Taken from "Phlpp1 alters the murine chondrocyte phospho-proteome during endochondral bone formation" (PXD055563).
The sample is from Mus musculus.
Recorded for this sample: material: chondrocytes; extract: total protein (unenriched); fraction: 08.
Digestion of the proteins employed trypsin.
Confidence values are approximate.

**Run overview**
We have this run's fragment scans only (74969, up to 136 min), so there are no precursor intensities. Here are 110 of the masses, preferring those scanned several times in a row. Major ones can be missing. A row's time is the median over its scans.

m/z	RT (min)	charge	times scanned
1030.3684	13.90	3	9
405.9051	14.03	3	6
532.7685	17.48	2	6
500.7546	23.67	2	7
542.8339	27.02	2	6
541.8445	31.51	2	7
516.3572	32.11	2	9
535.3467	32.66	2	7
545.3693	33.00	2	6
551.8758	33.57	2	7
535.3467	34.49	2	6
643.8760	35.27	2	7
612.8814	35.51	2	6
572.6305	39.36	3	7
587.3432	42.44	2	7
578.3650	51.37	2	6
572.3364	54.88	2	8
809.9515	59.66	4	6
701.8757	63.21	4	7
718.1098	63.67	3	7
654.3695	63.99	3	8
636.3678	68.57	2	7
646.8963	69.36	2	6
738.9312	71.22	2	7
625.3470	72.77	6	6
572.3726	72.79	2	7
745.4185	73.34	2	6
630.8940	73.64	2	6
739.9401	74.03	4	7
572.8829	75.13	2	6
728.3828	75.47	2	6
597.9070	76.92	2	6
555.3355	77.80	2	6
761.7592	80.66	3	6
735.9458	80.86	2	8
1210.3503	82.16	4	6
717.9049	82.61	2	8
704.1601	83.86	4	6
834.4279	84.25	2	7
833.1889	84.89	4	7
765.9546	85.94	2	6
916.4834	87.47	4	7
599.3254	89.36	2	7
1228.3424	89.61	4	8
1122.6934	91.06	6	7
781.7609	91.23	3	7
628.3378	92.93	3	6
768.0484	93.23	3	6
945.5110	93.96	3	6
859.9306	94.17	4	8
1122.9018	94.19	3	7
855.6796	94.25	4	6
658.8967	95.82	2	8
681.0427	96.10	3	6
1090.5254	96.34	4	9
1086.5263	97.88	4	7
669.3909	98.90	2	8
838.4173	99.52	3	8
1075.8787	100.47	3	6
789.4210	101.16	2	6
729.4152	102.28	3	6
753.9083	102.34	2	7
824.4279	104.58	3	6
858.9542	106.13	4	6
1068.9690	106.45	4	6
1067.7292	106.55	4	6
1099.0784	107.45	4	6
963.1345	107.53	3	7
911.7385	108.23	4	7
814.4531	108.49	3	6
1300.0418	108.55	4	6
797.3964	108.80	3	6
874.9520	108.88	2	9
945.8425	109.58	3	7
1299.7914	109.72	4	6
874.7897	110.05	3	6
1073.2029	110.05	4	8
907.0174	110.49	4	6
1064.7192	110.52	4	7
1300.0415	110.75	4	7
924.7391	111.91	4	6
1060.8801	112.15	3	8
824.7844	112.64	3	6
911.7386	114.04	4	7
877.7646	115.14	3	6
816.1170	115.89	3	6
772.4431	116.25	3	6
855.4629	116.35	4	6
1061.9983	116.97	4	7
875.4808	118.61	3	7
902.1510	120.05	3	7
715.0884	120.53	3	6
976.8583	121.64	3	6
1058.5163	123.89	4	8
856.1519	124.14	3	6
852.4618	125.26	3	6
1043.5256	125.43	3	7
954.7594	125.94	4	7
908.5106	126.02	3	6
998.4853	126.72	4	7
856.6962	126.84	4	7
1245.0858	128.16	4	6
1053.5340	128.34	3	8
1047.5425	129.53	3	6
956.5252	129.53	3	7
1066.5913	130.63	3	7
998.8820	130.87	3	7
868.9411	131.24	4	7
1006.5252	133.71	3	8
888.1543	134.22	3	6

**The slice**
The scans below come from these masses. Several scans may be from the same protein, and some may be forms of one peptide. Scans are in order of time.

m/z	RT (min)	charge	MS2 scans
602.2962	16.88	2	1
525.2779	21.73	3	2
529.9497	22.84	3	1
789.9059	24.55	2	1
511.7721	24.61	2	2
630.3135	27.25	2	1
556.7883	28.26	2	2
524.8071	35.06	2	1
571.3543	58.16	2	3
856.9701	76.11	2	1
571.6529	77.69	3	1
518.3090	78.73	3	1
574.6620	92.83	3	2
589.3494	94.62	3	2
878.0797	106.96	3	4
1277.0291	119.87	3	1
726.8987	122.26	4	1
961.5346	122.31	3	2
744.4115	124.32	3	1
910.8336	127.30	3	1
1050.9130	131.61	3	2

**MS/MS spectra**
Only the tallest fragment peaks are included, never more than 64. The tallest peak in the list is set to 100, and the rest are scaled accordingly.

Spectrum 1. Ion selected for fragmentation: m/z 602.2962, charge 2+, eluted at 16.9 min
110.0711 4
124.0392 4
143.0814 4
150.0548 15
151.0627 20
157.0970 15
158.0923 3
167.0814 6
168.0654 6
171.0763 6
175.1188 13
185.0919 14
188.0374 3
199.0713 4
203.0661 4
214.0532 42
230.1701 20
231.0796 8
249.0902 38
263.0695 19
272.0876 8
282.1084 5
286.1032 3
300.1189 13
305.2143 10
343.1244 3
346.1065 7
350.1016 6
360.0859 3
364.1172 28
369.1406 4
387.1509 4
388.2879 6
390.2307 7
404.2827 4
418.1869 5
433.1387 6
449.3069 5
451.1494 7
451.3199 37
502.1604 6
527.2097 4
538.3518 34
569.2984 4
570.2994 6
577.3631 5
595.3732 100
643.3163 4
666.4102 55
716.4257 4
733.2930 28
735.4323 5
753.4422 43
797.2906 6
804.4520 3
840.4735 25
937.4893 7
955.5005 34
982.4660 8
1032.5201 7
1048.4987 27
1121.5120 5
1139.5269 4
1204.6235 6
Peptide matches:
1. TM[Oxidation]DSSAGSK[TMTpro] (prob. 0.99)
Identified fragments: 451.3199 (y1) | 538.3518 (y2) | 595.3732 (y3) | 666.4102 (y4) | 753.4422 (y5) | 840.4735 (y6) | 955.5005 (y7) | 249.0902 (b2) | 364.1172 (b3) | 451.1494 (b4) | 577.3631 (y3-H2O) | 735.4323 (y5-H2O) | 937.4893 (y7-H2O) | 185.0919 (b2-CH4SO) | 231.0796 (b2-H2O) | 300.1189 (b3-CH4SO) | 346.1065 (b3-H2O) | 387.1509 (b4-CH4SO) | 433.1387 (b4-H2O) | 570.2994 (prec-CH4SO²⁺) | 203.0661 (internal DS) | 263.0695 (internal M[Oxidation]D) | 350.1016 (internal M[Oxidation]DS) | 305.2143 (intact tag)

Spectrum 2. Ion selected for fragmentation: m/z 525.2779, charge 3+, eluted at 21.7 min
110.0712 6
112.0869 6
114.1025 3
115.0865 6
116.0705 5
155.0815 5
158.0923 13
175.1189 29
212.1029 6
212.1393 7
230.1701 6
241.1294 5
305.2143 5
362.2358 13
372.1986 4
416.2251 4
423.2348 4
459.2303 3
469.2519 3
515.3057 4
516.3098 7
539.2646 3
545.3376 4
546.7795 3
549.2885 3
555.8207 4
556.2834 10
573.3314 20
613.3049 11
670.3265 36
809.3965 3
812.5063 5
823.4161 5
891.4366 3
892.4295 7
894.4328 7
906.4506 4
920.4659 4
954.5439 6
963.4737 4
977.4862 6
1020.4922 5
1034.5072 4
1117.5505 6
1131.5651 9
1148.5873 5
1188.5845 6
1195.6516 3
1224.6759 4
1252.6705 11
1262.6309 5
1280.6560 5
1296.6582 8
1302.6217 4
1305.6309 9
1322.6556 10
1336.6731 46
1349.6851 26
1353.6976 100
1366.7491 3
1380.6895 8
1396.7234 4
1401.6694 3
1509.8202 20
Peptide matches:
1. [TMTpro]-GPGGPR[Methyl]GGPSGGM[Oxidation]R (prob. 0.80)
2. [TMTpro]-GPGGPR[Methyl]GGP[Oxidation]SGGMR (prob. 0.05)
The doubt is over which residue is modified.
Identified fragments under the best match: 175.1189 (y1) | 362.2358 (b1) | 516.3098 (b3) | 573.3314 (b4) | 954.5439 (b8) | 1195.6516 (b11) | 1252.6705 (b12) | 158.0923 (y1-NH3) | 372.1986 (y4-CH4SO) | 459.2303 (y5-CH4SO) | 556.2834 (y6-CH4SO) | 613.3049 (y7-CH4SO) | 670.3265 (y8-CH4SO) | 1148.5873 (y13-CH4SO) | 545.3376 (a4) | 1224.6759 (a12) | 112.0869 (immonium R-NH3) | 305.2143 (intact tag)

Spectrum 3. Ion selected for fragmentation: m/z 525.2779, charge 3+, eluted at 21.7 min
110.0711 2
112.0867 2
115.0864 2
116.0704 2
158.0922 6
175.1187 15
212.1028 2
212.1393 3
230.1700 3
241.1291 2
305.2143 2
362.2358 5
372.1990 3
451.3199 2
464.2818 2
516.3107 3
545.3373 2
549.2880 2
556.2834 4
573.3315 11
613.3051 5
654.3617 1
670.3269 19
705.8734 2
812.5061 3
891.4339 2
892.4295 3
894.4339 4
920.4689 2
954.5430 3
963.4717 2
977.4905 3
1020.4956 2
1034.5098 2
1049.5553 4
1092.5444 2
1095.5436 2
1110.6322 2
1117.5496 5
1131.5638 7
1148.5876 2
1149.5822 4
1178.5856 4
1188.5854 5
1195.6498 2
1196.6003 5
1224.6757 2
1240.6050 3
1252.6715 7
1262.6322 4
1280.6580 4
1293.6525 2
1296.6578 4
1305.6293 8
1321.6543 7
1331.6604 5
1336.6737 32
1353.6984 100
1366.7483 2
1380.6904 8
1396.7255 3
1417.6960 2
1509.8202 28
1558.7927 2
Peptide matches:
1. [TMTpro]-GPGGPR[Methyl]GGPSGGM[Oxidation]R (prob. 0.35)
Identified fragments: 175.1187 (y1) | 362.2358 (b1) | 516.3107 (b3) | 573.3315 (b4) | 954.5430 (b8) | 1195.6498 (b11) | 1252.6715 (b12) | 158.0922 (y1-NH3) | 372.1990 (y4-CH4SO) | 556.2834 (y6-CH4SO) | 613.3051 (y7-CH4SO) | 670.3269 (y8-CH4SO) | 1148.5876 (y13-CH4SO) | 545.3373 (a4) | 1224.6757 (a12) | 112.0867 (immonium R-NH3) | 305.2143 (intact tag)

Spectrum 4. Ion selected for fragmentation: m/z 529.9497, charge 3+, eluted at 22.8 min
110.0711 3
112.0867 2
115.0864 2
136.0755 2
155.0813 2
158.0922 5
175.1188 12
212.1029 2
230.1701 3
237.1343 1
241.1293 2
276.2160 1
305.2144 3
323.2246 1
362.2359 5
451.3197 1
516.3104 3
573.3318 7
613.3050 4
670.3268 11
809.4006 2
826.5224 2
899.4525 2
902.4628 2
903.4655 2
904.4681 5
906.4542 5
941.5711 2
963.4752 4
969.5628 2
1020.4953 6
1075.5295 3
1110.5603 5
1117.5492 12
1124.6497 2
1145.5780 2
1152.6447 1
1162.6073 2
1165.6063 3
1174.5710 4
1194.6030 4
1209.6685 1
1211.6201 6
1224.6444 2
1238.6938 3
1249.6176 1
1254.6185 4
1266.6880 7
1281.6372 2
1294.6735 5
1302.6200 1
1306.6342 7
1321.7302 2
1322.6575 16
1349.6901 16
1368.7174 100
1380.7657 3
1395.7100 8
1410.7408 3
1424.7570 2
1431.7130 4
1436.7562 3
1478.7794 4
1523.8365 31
Peptide matches:
1. [TMTpro]-GPGGPR[Dimethyl]GGPSGGM[Oxidation]R (prob. 0.35)
Identified fragments: 175.1188 (y1) | 362.2359 (b1) | 516.3104 (b3) | 573.3318 (b4) | 1152.6447 (b10) | 1209.6685 (b11) | 1266.6880 (b12) | 158.0922 (y1-NH3) | 613.3050 (y7-CH4SO) | 670.3268 (y8-CH4SO) | 1162.6073 (y13-CH4SO) | 1395.7100 (b13-H2O) | 1124.6497 (a10) | 1238.6938 (a12) | 112.0867 (immonium R-NH3) | 305.2144 (intact tag)

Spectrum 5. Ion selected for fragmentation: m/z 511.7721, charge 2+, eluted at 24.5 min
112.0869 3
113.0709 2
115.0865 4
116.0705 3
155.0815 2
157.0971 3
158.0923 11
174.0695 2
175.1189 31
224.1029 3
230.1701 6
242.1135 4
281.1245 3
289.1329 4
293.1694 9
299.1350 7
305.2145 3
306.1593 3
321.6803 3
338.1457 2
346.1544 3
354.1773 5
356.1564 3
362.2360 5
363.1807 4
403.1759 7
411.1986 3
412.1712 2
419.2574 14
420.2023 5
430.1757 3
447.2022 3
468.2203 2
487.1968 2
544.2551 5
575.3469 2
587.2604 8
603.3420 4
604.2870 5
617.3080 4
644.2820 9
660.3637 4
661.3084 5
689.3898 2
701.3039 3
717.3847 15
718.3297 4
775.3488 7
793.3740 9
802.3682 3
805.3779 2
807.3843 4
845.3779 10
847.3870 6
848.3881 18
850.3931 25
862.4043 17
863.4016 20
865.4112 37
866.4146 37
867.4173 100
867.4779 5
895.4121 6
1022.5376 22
Peptide matches:
1. [TMTpro]-GGPSGGMR (prob. 0.99)
Identified fragments: 175.1189 (y1) | 306.1593 (y2) | 363.1807 (y3) | 420.2023 (y4) | 604.2870 (y6) | 661.3084 (y7) | 362.2360 (b1) | 419.2574 (b2) | 603.3420 (b4) | 660.3637 (b5) | 717.3847 (b6) | 158.0923 (y1-NH3) | 289.1329 (y2-NH3) | 346.1544 (y3-NH3) | 403.1759 (y4-NH3) | 587.2604 (y6-NH3) | 644.2820 (y7-NH3) | 575.3469 (a4) | 689.3898 (a6) | 1022.5376 (prec) | 224.1029 (internal GPS-H2O) | 242.1135 (internal GPS) | 299.1350 (internal GPSG) | 430.1757 (internal PSGGM) | 112.0869 (immonium R-NH3) | 305.2145 (intact tag)

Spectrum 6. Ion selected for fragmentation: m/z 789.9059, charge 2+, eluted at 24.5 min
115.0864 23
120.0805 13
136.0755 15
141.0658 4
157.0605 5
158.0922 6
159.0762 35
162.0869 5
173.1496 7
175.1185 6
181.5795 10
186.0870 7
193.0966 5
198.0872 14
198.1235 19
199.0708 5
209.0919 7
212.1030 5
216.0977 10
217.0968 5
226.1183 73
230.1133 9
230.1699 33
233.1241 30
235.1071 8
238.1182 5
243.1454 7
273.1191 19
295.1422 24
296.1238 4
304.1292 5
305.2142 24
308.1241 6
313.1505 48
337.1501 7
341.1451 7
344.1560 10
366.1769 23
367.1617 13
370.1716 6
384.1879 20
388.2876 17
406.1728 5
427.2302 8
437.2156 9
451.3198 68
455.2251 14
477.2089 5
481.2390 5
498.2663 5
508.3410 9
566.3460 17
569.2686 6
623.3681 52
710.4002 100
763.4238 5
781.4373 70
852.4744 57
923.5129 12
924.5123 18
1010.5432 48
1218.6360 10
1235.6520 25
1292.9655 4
Peptide matches:
1. ASGQPQSAAASGDK[TMTpro] (prob. 0.99)
Identified fragments: 451.3198 (y1) | 566.3460 (y2) | 623.3681 (y3) | 710.4002 (y4) | 781.4373 (y5) | 852.4744 (y6) | 923.5129 (y7) | 1010.5432 (y8) | 1235.6520 (y10) | 159.0762 (b2) | 216.0977 (b3) | 344.1560 (b4) | 569.2686 (b6) | 763.4238 (y5-H2O) | 1218.6360 (y10-NH3) | 141.0658 (b2-H2O) | 198.0872 (b3-H2O) | 158.0922 (internal GQ-CO) | 186.0870 (internal GQ) | 198.1235 (internal QP-CO) | 212.1030 (internal SAA-H2O) | 226.1183 (internal QP) | 230.1133 (internal SAA) | 273.1191 (internal SGQ) | 295.1422 (internal PQS-H2O) | 313.1505 (internal PQS) | 370.1716 (internal SGQP) | 384.1879 (internal PQSA) | 455.2251 (internal PQSAA) | 305.2142 (intact tag)

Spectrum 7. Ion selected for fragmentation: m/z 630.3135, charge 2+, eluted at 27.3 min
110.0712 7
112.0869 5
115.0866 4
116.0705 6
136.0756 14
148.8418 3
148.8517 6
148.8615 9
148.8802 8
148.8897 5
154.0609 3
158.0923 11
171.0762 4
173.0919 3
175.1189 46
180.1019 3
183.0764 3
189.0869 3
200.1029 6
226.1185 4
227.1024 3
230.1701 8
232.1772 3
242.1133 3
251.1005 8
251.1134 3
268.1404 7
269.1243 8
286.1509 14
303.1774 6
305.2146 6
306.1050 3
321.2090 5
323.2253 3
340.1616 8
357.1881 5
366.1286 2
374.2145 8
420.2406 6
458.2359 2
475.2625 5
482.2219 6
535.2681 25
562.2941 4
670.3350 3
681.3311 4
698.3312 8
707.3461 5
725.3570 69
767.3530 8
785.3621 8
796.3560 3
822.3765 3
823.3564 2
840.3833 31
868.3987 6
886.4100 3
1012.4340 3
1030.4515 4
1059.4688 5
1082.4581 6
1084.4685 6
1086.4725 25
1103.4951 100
Peptide matches:
1. [TMTpro]-DDYSTAQR (prob. 0.99)
Identified fragments: 175.1189 (y1) | 303.1774 (y2) | 374.2145 (y3) | 475.2625 (y4) | 562.2941 (y5) | 725.3570 (y6) | 840.3833 (y7) | 420.2406 (b1) | 535.2681 (b2) | 698.3312 (b3) | 785.3621 (b4) | 886.4100 (b5) | 158.0923 (y1-NH3) | 286.1509 (y2-NH3) | 357.1881 (y3-NH3) | 458.2359 (y4-NH3) | 707.3461 (y6-H2O) | 822.3765 (y7-H2O) | 823.3564 (y7-NH3) | 767.3530 (b4-H2O) | 868.3987 (b5-H2O) | 670.3350 (a3) | 171.0762 (internal ST-H2O) | 173.0919 (internal TA) | 189.0869 (internal ST) | 200.1029 (internal AQ) | 251.1005 (internal YS) | 366.1286 (internal DYS) | 112.0869 (immonium R-NH3) | 136.0756 (immonium Y) | 305.2146 (intact tag)

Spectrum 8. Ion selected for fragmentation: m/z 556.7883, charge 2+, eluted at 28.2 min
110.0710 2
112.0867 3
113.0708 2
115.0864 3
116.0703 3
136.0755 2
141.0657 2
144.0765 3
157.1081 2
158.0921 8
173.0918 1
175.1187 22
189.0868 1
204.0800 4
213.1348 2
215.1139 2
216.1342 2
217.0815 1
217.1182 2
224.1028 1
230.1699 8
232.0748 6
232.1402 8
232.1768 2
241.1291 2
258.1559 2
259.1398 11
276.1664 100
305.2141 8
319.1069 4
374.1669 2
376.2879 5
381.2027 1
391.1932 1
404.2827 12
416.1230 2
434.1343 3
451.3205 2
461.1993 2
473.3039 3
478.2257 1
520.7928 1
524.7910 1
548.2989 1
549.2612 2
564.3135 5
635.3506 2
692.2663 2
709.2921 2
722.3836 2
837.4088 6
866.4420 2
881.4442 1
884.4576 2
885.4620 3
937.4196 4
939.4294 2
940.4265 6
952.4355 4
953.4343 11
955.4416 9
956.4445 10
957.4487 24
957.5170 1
Peptide matches:
1. [TMTpro]-VC[Carbamidomethyl]ASDTR (prob. 0.99)
Identified fragments: 175.1187 (y1) | 276.1664 (y2) | 391.1932 (y3) | 478.2257 (y4) | 549.2612 (y5) | 709.2921 (y6) | 404.2827 (b1) | 564.3135 (b2) | 635.3506 (b3) | 722.3836 (b4) | 837.4088 (b5) | 157.1081 (y1-H2O) | 158.0921 (y1-NH3) | 258.1559 (y2-H2O) | 259.1398 (y2-NH3) | 374.1669 (y3-NH3) | 461.1993 (y4-NH3) | 692.2663 (y6-NH3) | 376.2879 (a1) | 189.0868 (internal DT-CO) | 204.0800 (internal C[Carbamidomethyl]A-CO) | 217.0815 (internal DT) | 232.0748 (internal C[Carbamidomethyl]A) | 319.1069 (internal C[Carbamidomethyl]AS) | 434.1343 (internal C[Carbamidomethyl]ASD) | 112.0867 (immonium R-NH3) | 305.2141 (intact tag)

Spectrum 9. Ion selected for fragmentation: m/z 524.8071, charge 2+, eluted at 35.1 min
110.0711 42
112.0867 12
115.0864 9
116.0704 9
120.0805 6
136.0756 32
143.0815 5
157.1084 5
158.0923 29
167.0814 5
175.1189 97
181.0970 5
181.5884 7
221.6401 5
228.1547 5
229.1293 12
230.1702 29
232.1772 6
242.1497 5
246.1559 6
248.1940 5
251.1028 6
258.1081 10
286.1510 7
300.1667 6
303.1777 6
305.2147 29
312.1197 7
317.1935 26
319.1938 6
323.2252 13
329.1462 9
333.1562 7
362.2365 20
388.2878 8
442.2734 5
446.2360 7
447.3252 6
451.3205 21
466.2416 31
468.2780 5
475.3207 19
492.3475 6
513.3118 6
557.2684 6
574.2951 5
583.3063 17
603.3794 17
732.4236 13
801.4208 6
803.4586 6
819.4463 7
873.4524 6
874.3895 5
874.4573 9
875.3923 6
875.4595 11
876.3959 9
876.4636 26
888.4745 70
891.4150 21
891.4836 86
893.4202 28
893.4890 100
Peptide matches:
1. [TMTpro]-GLQEAAR (prob. 0.99)
Identified fragments: 175.1189 (y1) | 246.1559 (y2) | 317.1935 (y3) | 446.2360 (y4) | 574.2951 (y5) | 362.2365 (b1) | 475.3207 (b2) | 603.3794 (b3) | 732.4236 (b4) | 803.4586 (b5) | 157.1084 (y1-H2O) | 158.0923 (y1-NH3) | 229.1293 (y2-NH3) | 300.1667 (y3-NH3) | 557.2684 (y5-NH3) | 447.3252 (a2) | 329.1462 (internal QEA) | 112.0867 (immonium R-NH3) | 305.2147 (intact tag)

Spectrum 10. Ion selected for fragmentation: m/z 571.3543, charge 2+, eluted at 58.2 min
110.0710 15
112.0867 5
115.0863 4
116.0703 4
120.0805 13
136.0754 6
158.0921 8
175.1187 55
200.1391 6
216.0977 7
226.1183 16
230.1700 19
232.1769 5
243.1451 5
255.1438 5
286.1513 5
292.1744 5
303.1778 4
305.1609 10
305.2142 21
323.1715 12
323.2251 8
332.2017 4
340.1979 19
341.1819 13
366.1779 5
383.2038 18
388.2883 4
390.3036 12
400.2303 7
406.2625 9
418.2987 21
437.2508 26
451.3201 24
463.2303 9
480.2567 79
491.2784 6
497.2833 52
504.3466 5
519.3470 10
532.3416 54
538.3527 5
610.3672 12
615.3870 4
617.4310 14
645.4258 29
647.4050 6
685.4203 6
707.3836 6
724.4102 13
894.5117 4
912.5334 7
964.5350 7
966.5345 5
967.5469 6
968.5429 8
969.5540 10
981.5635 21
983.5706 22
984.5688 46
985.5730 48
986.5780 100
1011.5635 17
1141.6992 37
Peptide matches:
1. [TMTpro]-INIPPQR (prob. 0.99)
Identified fragments: 175.1187 (y1) | 303.1778 (y2) | 400.2303 (y3) | 497.2833 (y4) | 610.3672 (y5) | 724.4102 (y6) | 418.2987 (b1) | 532.3416 (b2) | 645.4258 (b3) | 158.0921 (y1-NH3) | 286.1513 (y2-NH3) | 383.2038 (y3-NH3) | 480.2567 (y4-NH3) | 707.3836 (y6-NH3) | 390.3036 (a1) | 504.3466 (a2) | 617.4310 (a3) | 1141.6992 (prec) | 323.1715 (internal PPQ) | 112.0867 (immonium R-NH3) | 305.2142 (intact tag)

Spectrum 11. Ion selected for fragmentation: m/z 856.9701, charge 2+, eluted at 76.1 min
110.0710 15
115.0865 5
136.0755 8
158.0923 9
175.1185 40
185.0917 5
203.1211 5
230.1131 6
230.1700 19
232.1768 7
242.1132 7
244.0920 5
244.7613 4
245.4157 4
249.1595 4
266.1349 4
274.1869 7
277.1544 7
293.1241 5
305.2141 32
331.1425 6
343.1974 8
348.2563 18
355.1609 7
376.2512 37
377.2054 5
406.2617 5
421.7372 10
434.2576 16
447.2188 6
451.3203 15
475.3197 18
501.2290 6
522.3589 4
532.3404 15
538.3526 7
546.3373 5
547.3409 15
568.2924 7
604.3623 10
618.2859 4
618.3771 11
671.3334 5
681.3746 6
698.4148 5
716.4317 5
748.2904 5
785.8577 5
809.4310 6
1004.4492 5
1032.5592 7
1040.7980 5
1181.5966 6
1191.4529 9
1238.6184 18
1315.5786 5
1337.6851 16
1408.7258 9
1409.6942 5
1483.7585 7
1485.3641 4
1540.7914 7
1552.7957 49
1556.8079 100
Peptide matches:
1. [TMTpro]-AVGPSSTQLYMVR (prob. 0.99)
Identified fragments: 175.1185 (y1) | 274.1869 (y2) | 568.2924 (y4) | 681.3746 (y5) | 809.4310 (y6) | 1181.5966 (y10) | 1238.6184 (y11) | 1337.6851 (y12) | 376.2512 (b1) | 475.3197 (b2) | 532.3404 (b3) | 716.4317 (b5) | 1032.5592 (b8) | 158.0923 (y1-NH3) | 698.4148 (b5-H2O) | 348.2563 (a1) | 242.1132 (internal GPS) | 343.1974 (internal TQL) | 501.2290 (internal PSSTQ) | 136.0755 (immonium Y) | 305.2141 (intact tag)

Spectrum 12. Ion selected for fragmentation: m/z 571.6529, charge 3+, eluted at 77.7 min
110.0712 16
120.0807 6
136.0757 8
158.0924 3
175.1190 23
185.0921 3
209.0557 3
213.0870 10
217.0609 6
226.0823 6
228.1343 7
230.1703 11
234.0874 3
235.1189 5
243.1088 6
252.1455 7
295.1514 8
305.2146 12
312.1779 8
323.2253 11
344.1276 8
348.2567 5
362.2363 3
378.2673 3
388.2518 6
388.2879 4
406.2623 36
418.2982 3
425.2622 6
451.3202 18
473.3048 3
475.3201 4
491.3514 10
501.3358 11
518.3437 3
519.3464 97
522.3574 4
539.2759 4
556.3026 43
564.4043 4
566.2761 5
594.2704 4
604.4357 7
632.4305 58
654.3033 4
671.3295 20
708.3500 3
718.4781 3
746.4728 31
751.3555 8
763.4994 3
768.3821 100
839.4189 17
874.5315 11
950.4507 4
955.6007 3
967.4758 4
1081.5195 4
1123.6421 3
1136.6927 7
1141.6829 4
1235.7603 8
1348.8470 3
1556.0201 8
Peptide matches:
1. [TMTpro]-TLLNQAPDMLHR (prob. 0.99)
Identified fragments: 175.1190 (y1) | 312.1779 (y2) | 425.2622 (y3) | 556.3026 (y4) | 671.3295 (y5) | 768.3821 (y6) | 839.4189 (y7) | 967.4758 (y8) | 1081.5195 (y9) | 406.2623 (b1) | 519.3464 (b2) | 632.4305 (b3) | 746.4728 (b4) | 874.5315 (b5) | 158.0924 (y1-NH3) | 295.1514 (y2-NH3) | 539.2759 (y4-NH3) | 654.3033 (y5-NH3) | 751.3555 (y6-NH3) | 950.4507 (y8-NH3) | 501.3358 (b2-H2O) | 378.2673 (a1) | 491.3514 (a2) | 604.4357 (a3) | 718.4781 (a4) | 185.0921 (internal PD-CO) | 213.0870 (internal PD) | 228.1343 (internal LN) | 243.1088 (internal NQ) | 344.1276 (internal PDM) | 594.2704 (internal PDMLH) | 110.0712 (immonium H) | 305.2146 (intact tag)

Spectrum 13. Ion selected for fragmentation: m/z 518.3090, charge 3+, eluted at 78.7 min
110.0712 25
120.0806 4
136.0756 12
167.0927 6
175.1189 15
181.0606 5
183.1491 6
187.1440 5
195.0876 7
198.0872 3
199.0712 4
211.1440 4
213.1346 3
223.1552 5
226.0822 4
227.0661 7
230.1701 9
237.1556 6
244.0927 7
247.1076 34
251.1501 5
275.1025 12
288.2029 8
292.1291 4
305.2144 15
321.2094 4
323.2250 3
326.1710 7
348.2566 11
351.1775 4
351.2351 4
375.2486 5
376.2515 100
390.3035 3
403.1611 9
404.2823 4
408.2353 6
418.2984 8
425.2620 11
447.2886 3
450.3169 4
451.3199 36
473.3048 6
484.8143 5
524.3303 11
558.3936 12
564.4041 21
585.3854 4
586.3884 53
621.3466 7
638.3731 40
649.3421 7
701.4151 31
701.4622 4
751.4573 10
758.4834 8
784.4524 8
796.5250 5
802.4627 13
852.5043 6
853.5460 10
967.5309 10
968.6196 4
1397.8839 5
Peptide matches:
1. [TMTpro]-APLDTINVHLR (prob. 0.99)
Identified fragments: 175.1189 (y1) | 288.2029 (y2) | 425.2620 (y3) | 213.1346 (y3²⁺) | 524.3303 (y4) | 638.3731 (y5) | 751.4573 (y6) | 852.5043 (y7) | 967.5309 (y8) | 376.2515 (b1) | 473.3048 (b2) | 586.3884 (b3) | 701.4151 (b4) | 802.4627 (b5) | 408.2353 (y3-NH3) | 621.3466 (y5-NH3) | 784.4524 (b5-H2O) | 348.2566 (a1) | 558.3936 (a3) | 183.1491 (internal PL-CO) | 211.1440 (internal PL) | 223.1552 (internal HL-CO) | 251.1501 (internal HL) | 326.1710 (internal PLD) | 351.1775 (internal NVH) | 110.0712 (immonium H) | 305.2144 (intact tag)

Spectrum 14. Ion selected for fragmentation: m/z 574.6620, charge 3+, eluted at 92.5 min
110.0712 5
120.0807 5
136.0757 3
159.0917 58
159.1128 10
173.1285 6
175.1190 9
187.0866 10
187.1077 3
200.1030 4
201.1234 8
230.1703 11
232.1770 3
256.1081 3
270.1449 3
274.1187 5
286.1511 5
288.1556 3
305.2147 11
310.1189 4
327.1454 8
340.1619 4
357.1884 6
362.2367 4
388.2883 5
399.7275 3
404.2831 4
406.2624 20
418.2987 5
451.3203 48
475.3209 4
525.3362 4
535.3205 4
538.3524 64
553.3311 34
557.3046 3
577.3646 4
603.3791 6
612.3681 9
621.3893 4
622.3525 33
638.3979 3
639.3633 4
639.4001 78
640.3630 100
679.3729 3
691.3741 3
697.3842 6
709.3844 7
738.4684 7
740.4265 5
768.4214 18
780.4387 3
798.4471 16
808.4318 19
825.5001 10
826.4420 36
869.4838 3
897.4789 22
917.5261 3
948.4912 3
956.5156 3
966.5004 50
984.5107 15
Peptide matches:
1. [TMTpro]-TFSWASVTSK[TMTpro] (prob. 0.99)
Identified fragments: 451.3203 (y1) | 538.3524 (y2) | 639.4001 (y3) | 738.4684 (y4) | 825.5001 (y5) | 406.2624 (b1) | 553.3311 (b2) | 640.3630 (b3) | 826.4420 (b4) | 897.4789 (b5) | 984.5107 (b6) | 621.3893 (y3-H2O) | 535.3205 (b2-H2O) | 622.3525 (b3-H2O) | 808.4318 (b4-H2O) | 966.5004 (b6-H2O) | 525.3362 (a2) | 612.3681 (a3) | 798.4471 (a4) | 869.4838 (a5) | 956.5156 (a6) | 159.1128 (internal SV-CO) | 173.1285 (internal VT-CO) | 187.1077 (internal SV) | 201.1234 (internal VT) | 256.1081 (internal SW-H2O) | 270.1449 (internal SVT-H2O) | 274.1187 (internal SW) | 288.1556 (internal SVT) | 120.0807 (immonium F) | 159.0917 (immonium W) | 305.2147 (intact tag)

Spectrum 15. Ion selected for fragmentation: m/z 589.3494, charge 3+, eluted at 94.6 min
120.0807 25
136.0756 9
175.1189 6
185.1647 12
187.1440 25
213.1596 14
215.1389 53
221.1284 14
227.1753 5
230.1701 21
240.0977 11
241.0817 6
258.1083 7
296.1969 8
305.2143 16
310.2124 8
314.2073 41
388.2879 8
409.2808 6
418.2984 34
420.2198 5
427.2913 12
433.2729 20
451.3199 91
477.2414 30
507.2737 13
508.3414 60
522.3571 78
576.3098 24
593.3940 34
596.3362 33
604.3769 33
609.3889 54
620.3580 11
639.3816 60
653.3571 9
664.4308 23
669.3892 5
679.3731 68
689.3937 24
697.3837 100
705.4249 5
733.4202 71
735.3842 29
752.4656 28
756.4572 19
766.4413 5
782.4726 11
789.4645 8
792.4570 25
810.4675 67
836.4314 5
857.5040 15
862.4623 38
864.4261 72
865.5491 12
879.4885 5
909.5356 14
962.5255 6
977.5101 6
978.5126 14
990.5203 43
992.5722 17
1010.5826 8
Peptide matches:
1. [TMTpro]-GAYTLVTFSAK[TMTpro] (prob. 0.99)
Identified fragments: 451.3199 (y1) | 522.3571 (y2) | 609.3889 (y3) | 756.4572 (y4) | 857.5040 (y5) | 433.2729 (b2) | 596.3362 (b3) | 697.3837 (b4) | 810.4675 (b5) | 909.5356 (b6) | 1010.5826 (b7) | 679.3731 (b4-H2O) | 792.4570 (b5-H2O) | 992.5722 (b7-H2O) | 669.3892 (a4) | 782.4726 (a5) | 296.1969 (internal TLV-H2O) | 314.2073 (internal TLV) | 120.0807 (immonium F) | 136.0756 (immonium Y) | 305.2143 (intact tag)
Looks chimeric with: [TMTpro]-SDIDEIVLVGGSTR [z=3] - 175.1189 (y1) | 420.2198 (y4) | 477.2414 (y5) | 507.2737 (b2) | 576.3098 (y6) | 620.3580 (b3) | 689.3937 (y7) | 735.3842 (b4) | 864.4261 (b5) | 977.5101 (b6)

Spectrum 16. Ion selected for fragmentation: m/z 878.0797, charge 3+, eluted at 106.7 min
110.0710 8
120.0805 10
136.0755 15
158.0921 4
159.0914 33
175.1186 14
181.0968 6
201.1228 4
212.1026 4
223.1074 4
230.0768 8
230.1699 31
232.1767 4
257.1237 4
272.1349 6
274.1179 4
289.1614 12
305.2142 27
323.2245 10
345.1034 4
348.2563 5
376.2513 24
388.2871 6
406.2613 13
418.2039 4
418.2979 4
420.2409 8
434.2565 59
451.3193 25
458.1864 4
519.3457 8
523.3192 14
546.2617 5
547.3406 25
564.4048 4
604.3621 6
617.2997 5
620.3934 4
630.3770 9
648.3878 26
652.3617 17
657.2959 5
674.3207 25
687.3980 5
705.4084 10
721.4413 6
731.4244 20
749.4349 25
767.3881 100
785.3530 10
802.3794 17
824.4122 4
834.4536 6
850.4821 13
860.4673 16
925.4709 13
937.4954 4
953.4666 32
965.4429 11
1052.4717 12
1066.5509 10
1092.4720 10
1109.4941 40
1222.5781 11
Peptide matches:
1. [TMTpro]-AFEDWLNDDLGSYQGAQENR (prob. 0.99)
Identified fragments: 175.1186 (y1) | 289.1614 (y2) | 418.2039 (y3) | 546.2617 (y4) | 617.2997 (y5) | 674.3207 (y6) | 802.3794 (y7) | 965.4429 (y8) | 1052.4717 (y9) | 1109.4941 (y10) | 1222.5781 (y11) | 376.2513 (b1) | 523.3192 (b2) | 652.3617 (b3) | 767.3881 (b4) | 953.4666 (b5) | 1066.5509 (b6) | 158.0921 (y1-NH3) | 272.1349 (y2-NH3) | 657.2959 (y6-NH3) | 785.3530 (y7-NH3) | 1092.4720 (y10-NH3) | 348.2563 (a1) | 925.4709 (a5) | 230.0768 (internal ND) | 257.1237 (internal QGA) | 345.1034 (internal NDD) | 458.1864 (internal LNDD) | 120.0805 (immonium F) | 136.0755 (immonium Y) | 159.0914 (immonium W) | 305.2142 (intact tag)

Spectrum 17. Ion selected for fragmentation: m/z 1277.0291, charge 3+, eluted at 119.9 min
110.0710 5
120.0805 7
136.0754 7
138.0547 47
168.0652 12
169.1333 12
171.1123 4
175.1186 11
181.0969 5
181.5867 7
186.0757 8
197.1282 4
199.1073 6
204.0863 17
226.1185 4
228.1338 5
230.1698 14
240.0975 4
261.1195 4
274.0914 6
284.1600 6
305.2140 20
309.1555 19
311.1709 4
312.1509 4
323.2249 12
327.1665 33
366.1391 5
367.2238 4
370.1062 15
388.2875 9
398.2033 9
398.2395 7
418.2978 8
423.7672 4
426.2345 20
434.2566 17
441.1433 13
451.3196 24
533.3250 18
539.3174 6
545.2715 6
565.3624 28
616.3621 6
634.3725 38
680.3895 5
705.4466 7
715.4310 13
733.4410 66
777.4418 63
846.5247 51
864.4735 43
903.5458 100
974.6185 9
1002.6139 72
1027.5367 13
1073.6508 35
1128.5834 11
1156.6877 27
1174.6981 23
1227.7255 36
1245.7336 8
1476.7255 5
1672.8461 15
Peptide matches:
1. [TMTpro]-EVTVLGVATAPTQVLSNGIPVSNFTYSPDNK[TMTpro] with an M+2 precursor (prob. 0.75)
2. [TMTpro]-EVTVLGVATAPTQVLSN[Deamidated]GIPVSNFTYSPDNK[TMTpro] with an M+1 precursor (prob. 0.25)
Deamidation and a 13C precursor both add about 1 Da.
Identified fragments under the best match: 451.3196 (y1) | 565.3624 (y2) | 680.3895 (y3) | 777.4418 (y4) | 864.4735 (y5) | 1027.5367 (y6) | 1128.5834 (y7) | 1476.7255 (y10) | 1672.8461 (y12) | 434.2566 (b1) | 533.3250 (b2) | 634.3725 (b3) | 733.4410 (b4) | 846.5247 (b5) | 903.5458 (b6) | 1002.6139 (b7) | 1073.6508 (b8) | 1174.6981 (b9) | 1245.7336 (b10) | 616.3621 (b3-H2O) | 715.4310 (b4-H2O) | 1156.6877 (b9-H2O) | 1227.7255 (b10-H2O) | 705.4466 (a4) | 974.6185 (a7) | 169.1333 (internal PV-CO) | 171.1123 (internal LG) | 181.0969 (internal PT-H2O) | 197.1282 (internal PV) | 199.1073 (internal PT) | 228.1338 (internal QV) | 284.1600 (internal PVS) | 309.1555 (internal PTQ-H2O) | 327.1665 (internal PTQ) | 398.2033 (internal APTQ) | 426.2345 (internal PTQV) | 539.3174 (internal PTQVL) | 545.2715 (internal PVSNF) | 120.0805 (immonium F) | 136.0754 (immonium Y) | 305.2140 (intact tag)

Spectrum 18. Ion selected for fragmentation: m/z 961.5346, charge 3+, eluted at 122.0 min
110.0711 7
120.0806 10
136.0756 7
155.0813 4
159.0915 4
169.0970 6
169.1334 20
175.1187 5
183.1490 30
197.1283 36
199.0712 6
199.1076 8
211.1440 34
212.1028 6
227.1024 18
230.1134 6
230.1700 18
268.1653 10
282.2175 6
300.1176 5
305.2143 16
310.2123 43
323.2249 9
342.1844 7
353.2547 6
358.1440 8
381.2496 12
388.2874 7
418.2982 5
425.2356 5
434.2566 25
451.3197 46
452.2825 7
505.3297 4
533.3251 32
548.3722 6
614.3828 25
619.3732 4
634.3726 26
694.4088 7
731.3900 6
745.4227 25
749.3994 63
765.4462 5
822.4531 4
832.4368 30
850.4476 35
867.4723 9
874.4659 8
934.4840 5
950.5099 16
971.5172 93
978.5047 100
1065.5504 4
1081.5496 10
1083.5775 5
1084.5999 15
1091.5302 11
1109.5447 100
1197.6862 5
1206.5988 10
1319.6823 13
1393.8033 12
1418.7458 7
Peptide matches:
1. [TMTpro]-EVTDTQMPLVAPVILPEMYK[TMTpro] (prob. 0.99)
Identified fragments: 451.3197 (y1) | 614.3828 (y2) | 745.4227 (y3) | 874.4659 (y4) | 971.5172 (y5) | 1084.5999 (y6) | 1197.6862 (y7) | 1393.8033 (y9) | 434.2566 (b1) | 533.3251 (b2) | 634.3726 (b3) | 749.3994 (b4) | 850.4476 (b5) | 978.5047 (b6) | 1109.5447 (b7) | 1206.5988 (b8) | 1319.6823 (b9) | 1418.7458 (b10) | 731.3900 (b4-H2O) | 832.4368 (b5-H2O) | 1091.5302 (b7-H2O) | 505.3297 (a2) | 822.4531 (a5) | 950.5099 (a6) | 1081.5496 (a7) | 169.0970 (internal AP) | 169.1334 (internal PV-CO) | 183.1490 (internal PL-CO) | 197.1283 (internal PV) | 199.1076 (internal PE-CO) | 211.1440 (internal PL) | 212.1028 (internal TQ-H2O) | 227.1024 (internal PE) | 230.1134 (internal TQ) | 268.1653 (internal VAP) | 310.2123 (internal PLV) | 342.1844 (internal MPL) | 358.1440 (internal PEM) | 381.2496 (internal PLVA) | 136.0756 (immonium Y) | 305.2143 (intact tag)

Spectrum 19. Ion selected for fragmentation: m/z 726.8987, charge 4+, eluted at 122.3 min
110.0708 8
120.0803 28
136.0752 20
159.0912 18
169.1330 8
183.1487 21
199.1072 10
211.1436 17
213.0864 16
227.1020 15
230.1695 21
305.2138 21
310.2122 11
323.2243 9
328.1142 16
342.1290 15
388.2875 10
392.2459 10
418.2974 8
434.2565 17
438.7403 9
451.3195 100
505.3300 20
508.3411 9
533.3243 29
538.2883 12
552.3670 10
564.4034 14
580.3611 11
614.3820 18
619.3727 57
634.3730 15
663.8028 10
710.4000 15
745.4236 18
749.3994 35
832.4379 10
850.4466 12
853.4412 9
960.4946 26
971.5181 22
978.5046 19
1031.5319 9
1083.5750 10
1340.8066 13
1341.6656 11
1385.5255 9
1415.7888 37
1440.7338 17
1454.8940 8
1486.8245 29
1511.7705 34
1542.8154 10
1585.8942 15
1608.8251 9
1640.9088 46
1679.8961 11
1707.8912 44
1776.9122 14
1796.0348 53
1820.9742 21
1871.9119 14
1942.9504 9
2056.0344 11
Peptide matches: unidentified

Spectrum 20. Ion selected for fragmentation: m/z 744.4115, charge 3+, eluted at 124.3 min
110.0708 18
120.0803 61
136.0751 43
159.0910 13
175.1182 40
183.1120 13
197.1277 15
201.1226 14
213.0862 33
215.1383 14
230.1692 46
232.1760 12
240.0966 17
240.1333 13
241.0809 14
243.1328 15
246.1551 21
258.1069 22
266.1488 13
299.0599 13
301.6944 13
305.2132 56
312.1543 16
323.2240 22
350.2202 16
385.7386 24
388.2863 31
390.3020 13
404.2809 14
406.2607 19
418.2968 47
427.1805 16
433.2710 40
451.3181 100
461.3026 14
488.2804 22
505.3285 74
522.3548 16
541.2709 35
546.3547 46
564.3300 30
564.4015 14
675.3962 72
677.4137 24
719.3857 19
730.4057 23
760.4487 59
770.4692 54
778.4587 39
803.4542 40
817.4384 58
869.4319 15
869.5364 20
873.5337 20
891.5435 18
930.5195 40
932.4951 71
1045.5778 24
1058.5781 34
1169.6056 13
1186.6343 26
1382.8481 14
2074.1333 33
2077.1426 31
Peptide matches:
1. [TMTpro]-QLEQELQQLSLELEAR (prob. 0.99)
Identified fragments: 175.1182 (y1) | 246.1551 (y2) | 488.2804 (y4) | 730.4057 (y6) | 817.4384 (y7) | 930.5195 (y8) | 1058.5781 (y9) | 1186.6343 (y10) | 433.2710 (b1) | 546.3547 (b2) | 675.3962 (b3) | 803.4542 (b4) | 932.4951 (b5) | 1045.5778 (b6) | 1169.6056 (y10-NH3) | 305.2132 (intact tag)

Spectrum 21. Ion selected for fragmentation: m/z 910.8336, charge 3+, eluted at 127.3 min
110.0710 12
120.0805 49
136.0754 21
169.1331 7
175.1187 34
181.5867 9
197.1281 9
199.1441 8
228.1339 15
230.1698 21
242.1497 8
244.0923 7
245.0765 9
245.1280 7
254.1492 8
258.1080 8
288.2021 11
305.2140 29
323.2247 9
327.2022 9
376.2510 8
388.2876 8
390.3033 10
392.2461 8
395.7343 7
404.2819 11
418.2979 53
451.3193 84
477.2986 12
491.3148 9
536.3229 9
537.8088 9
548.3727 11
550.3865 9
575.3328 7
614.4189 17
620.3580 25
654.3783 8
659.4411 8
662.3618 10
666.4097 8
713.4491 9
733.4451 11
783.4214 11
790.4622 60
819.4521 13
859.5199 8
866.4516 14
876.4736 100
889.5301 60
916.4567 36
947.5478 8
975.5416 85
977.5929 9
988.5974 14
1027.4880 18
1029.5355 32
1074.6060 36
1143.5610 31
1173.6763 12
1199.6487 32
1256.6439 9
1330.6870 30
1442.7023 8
Peptide matches:
1. [TMTpro]-ATLNDGVVVQVMGLLSNNNQALR (prob. 0.99)
Identified fragments: 175.1187 (y1) | 288.2021 (y2) | 916.4567 (y8) | 1029.5355 (y9) | 1199.6487 (y11) | 1330.6870 (y12) | 376.2510 (b1) | 477.2986 (b2) | 819.4521 (b5) | 876.4736 (b6) | 975.5416 (b7) | 1074.6060 (b8) | 1173.6763 (b9) | 947.5478 (a7) | 327.2022 (internal VVQ) | 305.2140 (intact tag)

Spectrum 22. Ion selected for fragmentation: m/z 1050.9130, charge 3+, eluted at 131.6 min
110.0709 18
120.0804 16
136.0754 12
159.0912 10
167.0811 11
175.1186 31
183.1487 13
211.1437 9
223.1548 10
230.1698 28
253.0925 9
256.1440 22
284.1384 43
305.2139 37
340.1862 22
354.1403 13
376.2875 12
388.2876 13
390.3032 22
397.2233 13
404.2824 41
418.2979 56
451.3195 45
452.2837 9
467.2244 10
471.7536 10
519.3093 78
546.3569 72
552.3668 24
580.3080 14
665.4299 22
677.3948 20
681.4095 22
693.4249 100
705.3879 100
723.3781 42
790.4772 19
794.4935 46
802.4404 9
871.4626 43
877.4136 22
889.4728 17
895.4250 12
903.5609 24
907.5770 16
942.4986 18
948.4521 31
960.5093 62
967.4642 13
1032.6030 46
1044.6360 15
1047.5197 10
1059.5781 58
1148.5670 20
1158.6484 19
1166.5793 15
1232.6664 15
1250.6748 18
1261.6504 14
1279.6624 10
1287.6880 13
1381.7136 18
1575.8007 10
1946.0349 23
Peptide matches:
1. [TMTpro]-IQFPIEMSMPWILTDHILETK[TMTpro] (prob. 0.99)
Identified fragments: 451.3195 (y1) | 552.3668 (y2) | 681.4095 (y3) | 794.4935 (y4) | 907.5770 (y5) | 1044.6360 (y6) | 418.2979 (b1) | 546.3569 (b2) | 693.4249 (b3) | 790.4772 (b4) | 903.5609 (b5) | 1032.6030 (b6) | 1250.6748 (b8) | 1381.7136 (b9) | 1232.6664 (b8-H2O) | 390.3032 (a1) | 665.4299 (a3) | 340.1862 (internal PIE) | 354.1403 (internal TDH) | 397.2233 (internal PWI) | 467.2244 (internal LTDH) | 110.0709 (immonium H) | 120.0804 (immonium F) | 159.0912 (immonium W) | 305.2139 (intact tag)

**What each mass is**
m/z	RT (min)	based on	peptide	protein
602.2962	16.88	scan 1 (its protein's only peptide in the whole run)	TM[Oxidation]DSSAGSK[TMTpro]	Dnaja3 (rests on one peptide)
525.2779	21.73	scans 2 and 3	[TMTpro]-GPGGPR[Methyl]GGPSGGM[Oxidation]R (site uncertain)	G3bp1
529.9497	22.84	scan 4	[TMTpro]-GPGGPR[Dimethyl]GGPSGGM[Oxidation]R (only a guess)	G3bp1, if the peptide is right
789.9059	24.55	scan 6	ASGQPQSAAASGDK[TMTpro]	Arfgap1
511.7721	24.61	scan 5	[TMTpro]-GGPSGGMR	G3bp1
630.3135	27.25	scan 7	[TMTpro]-DDYSTAQR	Pcid2
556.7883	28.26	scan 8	[TMTpro]-VC[Carbamidomethyl]ASDTR	Pcid2
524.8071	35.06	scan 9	[TMTpro]-GLQEAAR	Lzts2
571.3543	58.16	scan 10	[TMTpro]-INIPPQR	G3bp1
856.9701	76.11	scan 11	[TMTpro]-AVGPSSTQLYMVR	Cyfip1 (or a close relative)
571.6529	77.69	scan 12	[TMTpro]-TLLNQAPDMLHR	G3bp1
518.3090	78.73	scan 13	[TMTpro]-APLDTINVHLR	Gaa
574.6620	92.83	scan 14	[TMTpro]-TFSWASVTSK[TMTpro]	G3bp1
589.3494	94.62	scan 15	[TMTpro]-GAYTLVTFSAK[TMTpro]	Gaa
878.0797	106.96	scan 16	[TMTpro]-AFEDWLNDDLGSYQGAQENR	Arfgap1
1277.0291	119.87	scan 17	[TMTpro]-EVTVLGVATAPTQVLSNGIPVSNFTYSPDNK[TMTpro] with an M+2 precursor (uncertain)	Gaa
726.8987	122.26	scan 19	unlabelled	-
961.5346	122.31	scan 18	[TMTpro]-EVTDTQMPLVAPVILPEMYK[TMTpro]	Ipo9
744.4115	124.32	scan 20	[TMTpro]-QLEQELQQLSLELEAR	Lzts2
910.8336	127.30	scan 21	[TMTpro]-ATLNDGVVVQVMGLLSNNNQALR	G3bp1
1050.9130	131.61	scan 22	[TMTpro]-IQFPIEMSMPWILTDHILETK[TMTpro]	Cyfip1 (or a close relative)

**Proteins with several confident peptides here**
- Scans 2, 5, 10, 12, 14 and 21: 6 peptides of Ras GTPase-activating protein-binding protein 1 (G3bp1, P97855). These scans cover residues 21-32, 84-106, 246-255, 306-312 and 428-441 of its 465 residues. Scans 3 and 4 may belong here too.
- Scans 6 and 16: 2 peptides of ADP-ribosylation factor GTPase-activating protein 1 (Arfgap1, Q9EPJ9). These scans cover residues 149-182 of its 414 residues.
- Scans 7 and 8: 2 peptides of PCI domain-containing protein 2 (Pcid2, Q8BFV2). These scans cover residues 151-157 and 202-209 of its 399 residues.
- Scans 9 and 20: 2 peptides of Leucine zipper putative tumor suppressor 2 (Lzts2, Q91YU6). These scans cover residues 496-502 and 632-647 of its 671 residues.
- Scans 11 and 22: 2 peptides of Cytoplasmic FMR1-interacting protein 1 (Cyfip1, Q7TMB8). These scans cover residues 551-563 and 636-656 of its 1253 residues. Each could also come from a close relative.
- Scans 13, 15 and 17: 3 peptides of Lysosomal alpha-glucosidase (Gaa, P70699). These scans cover residues 810-820, 872-882 and 904-934 of its 953 residues.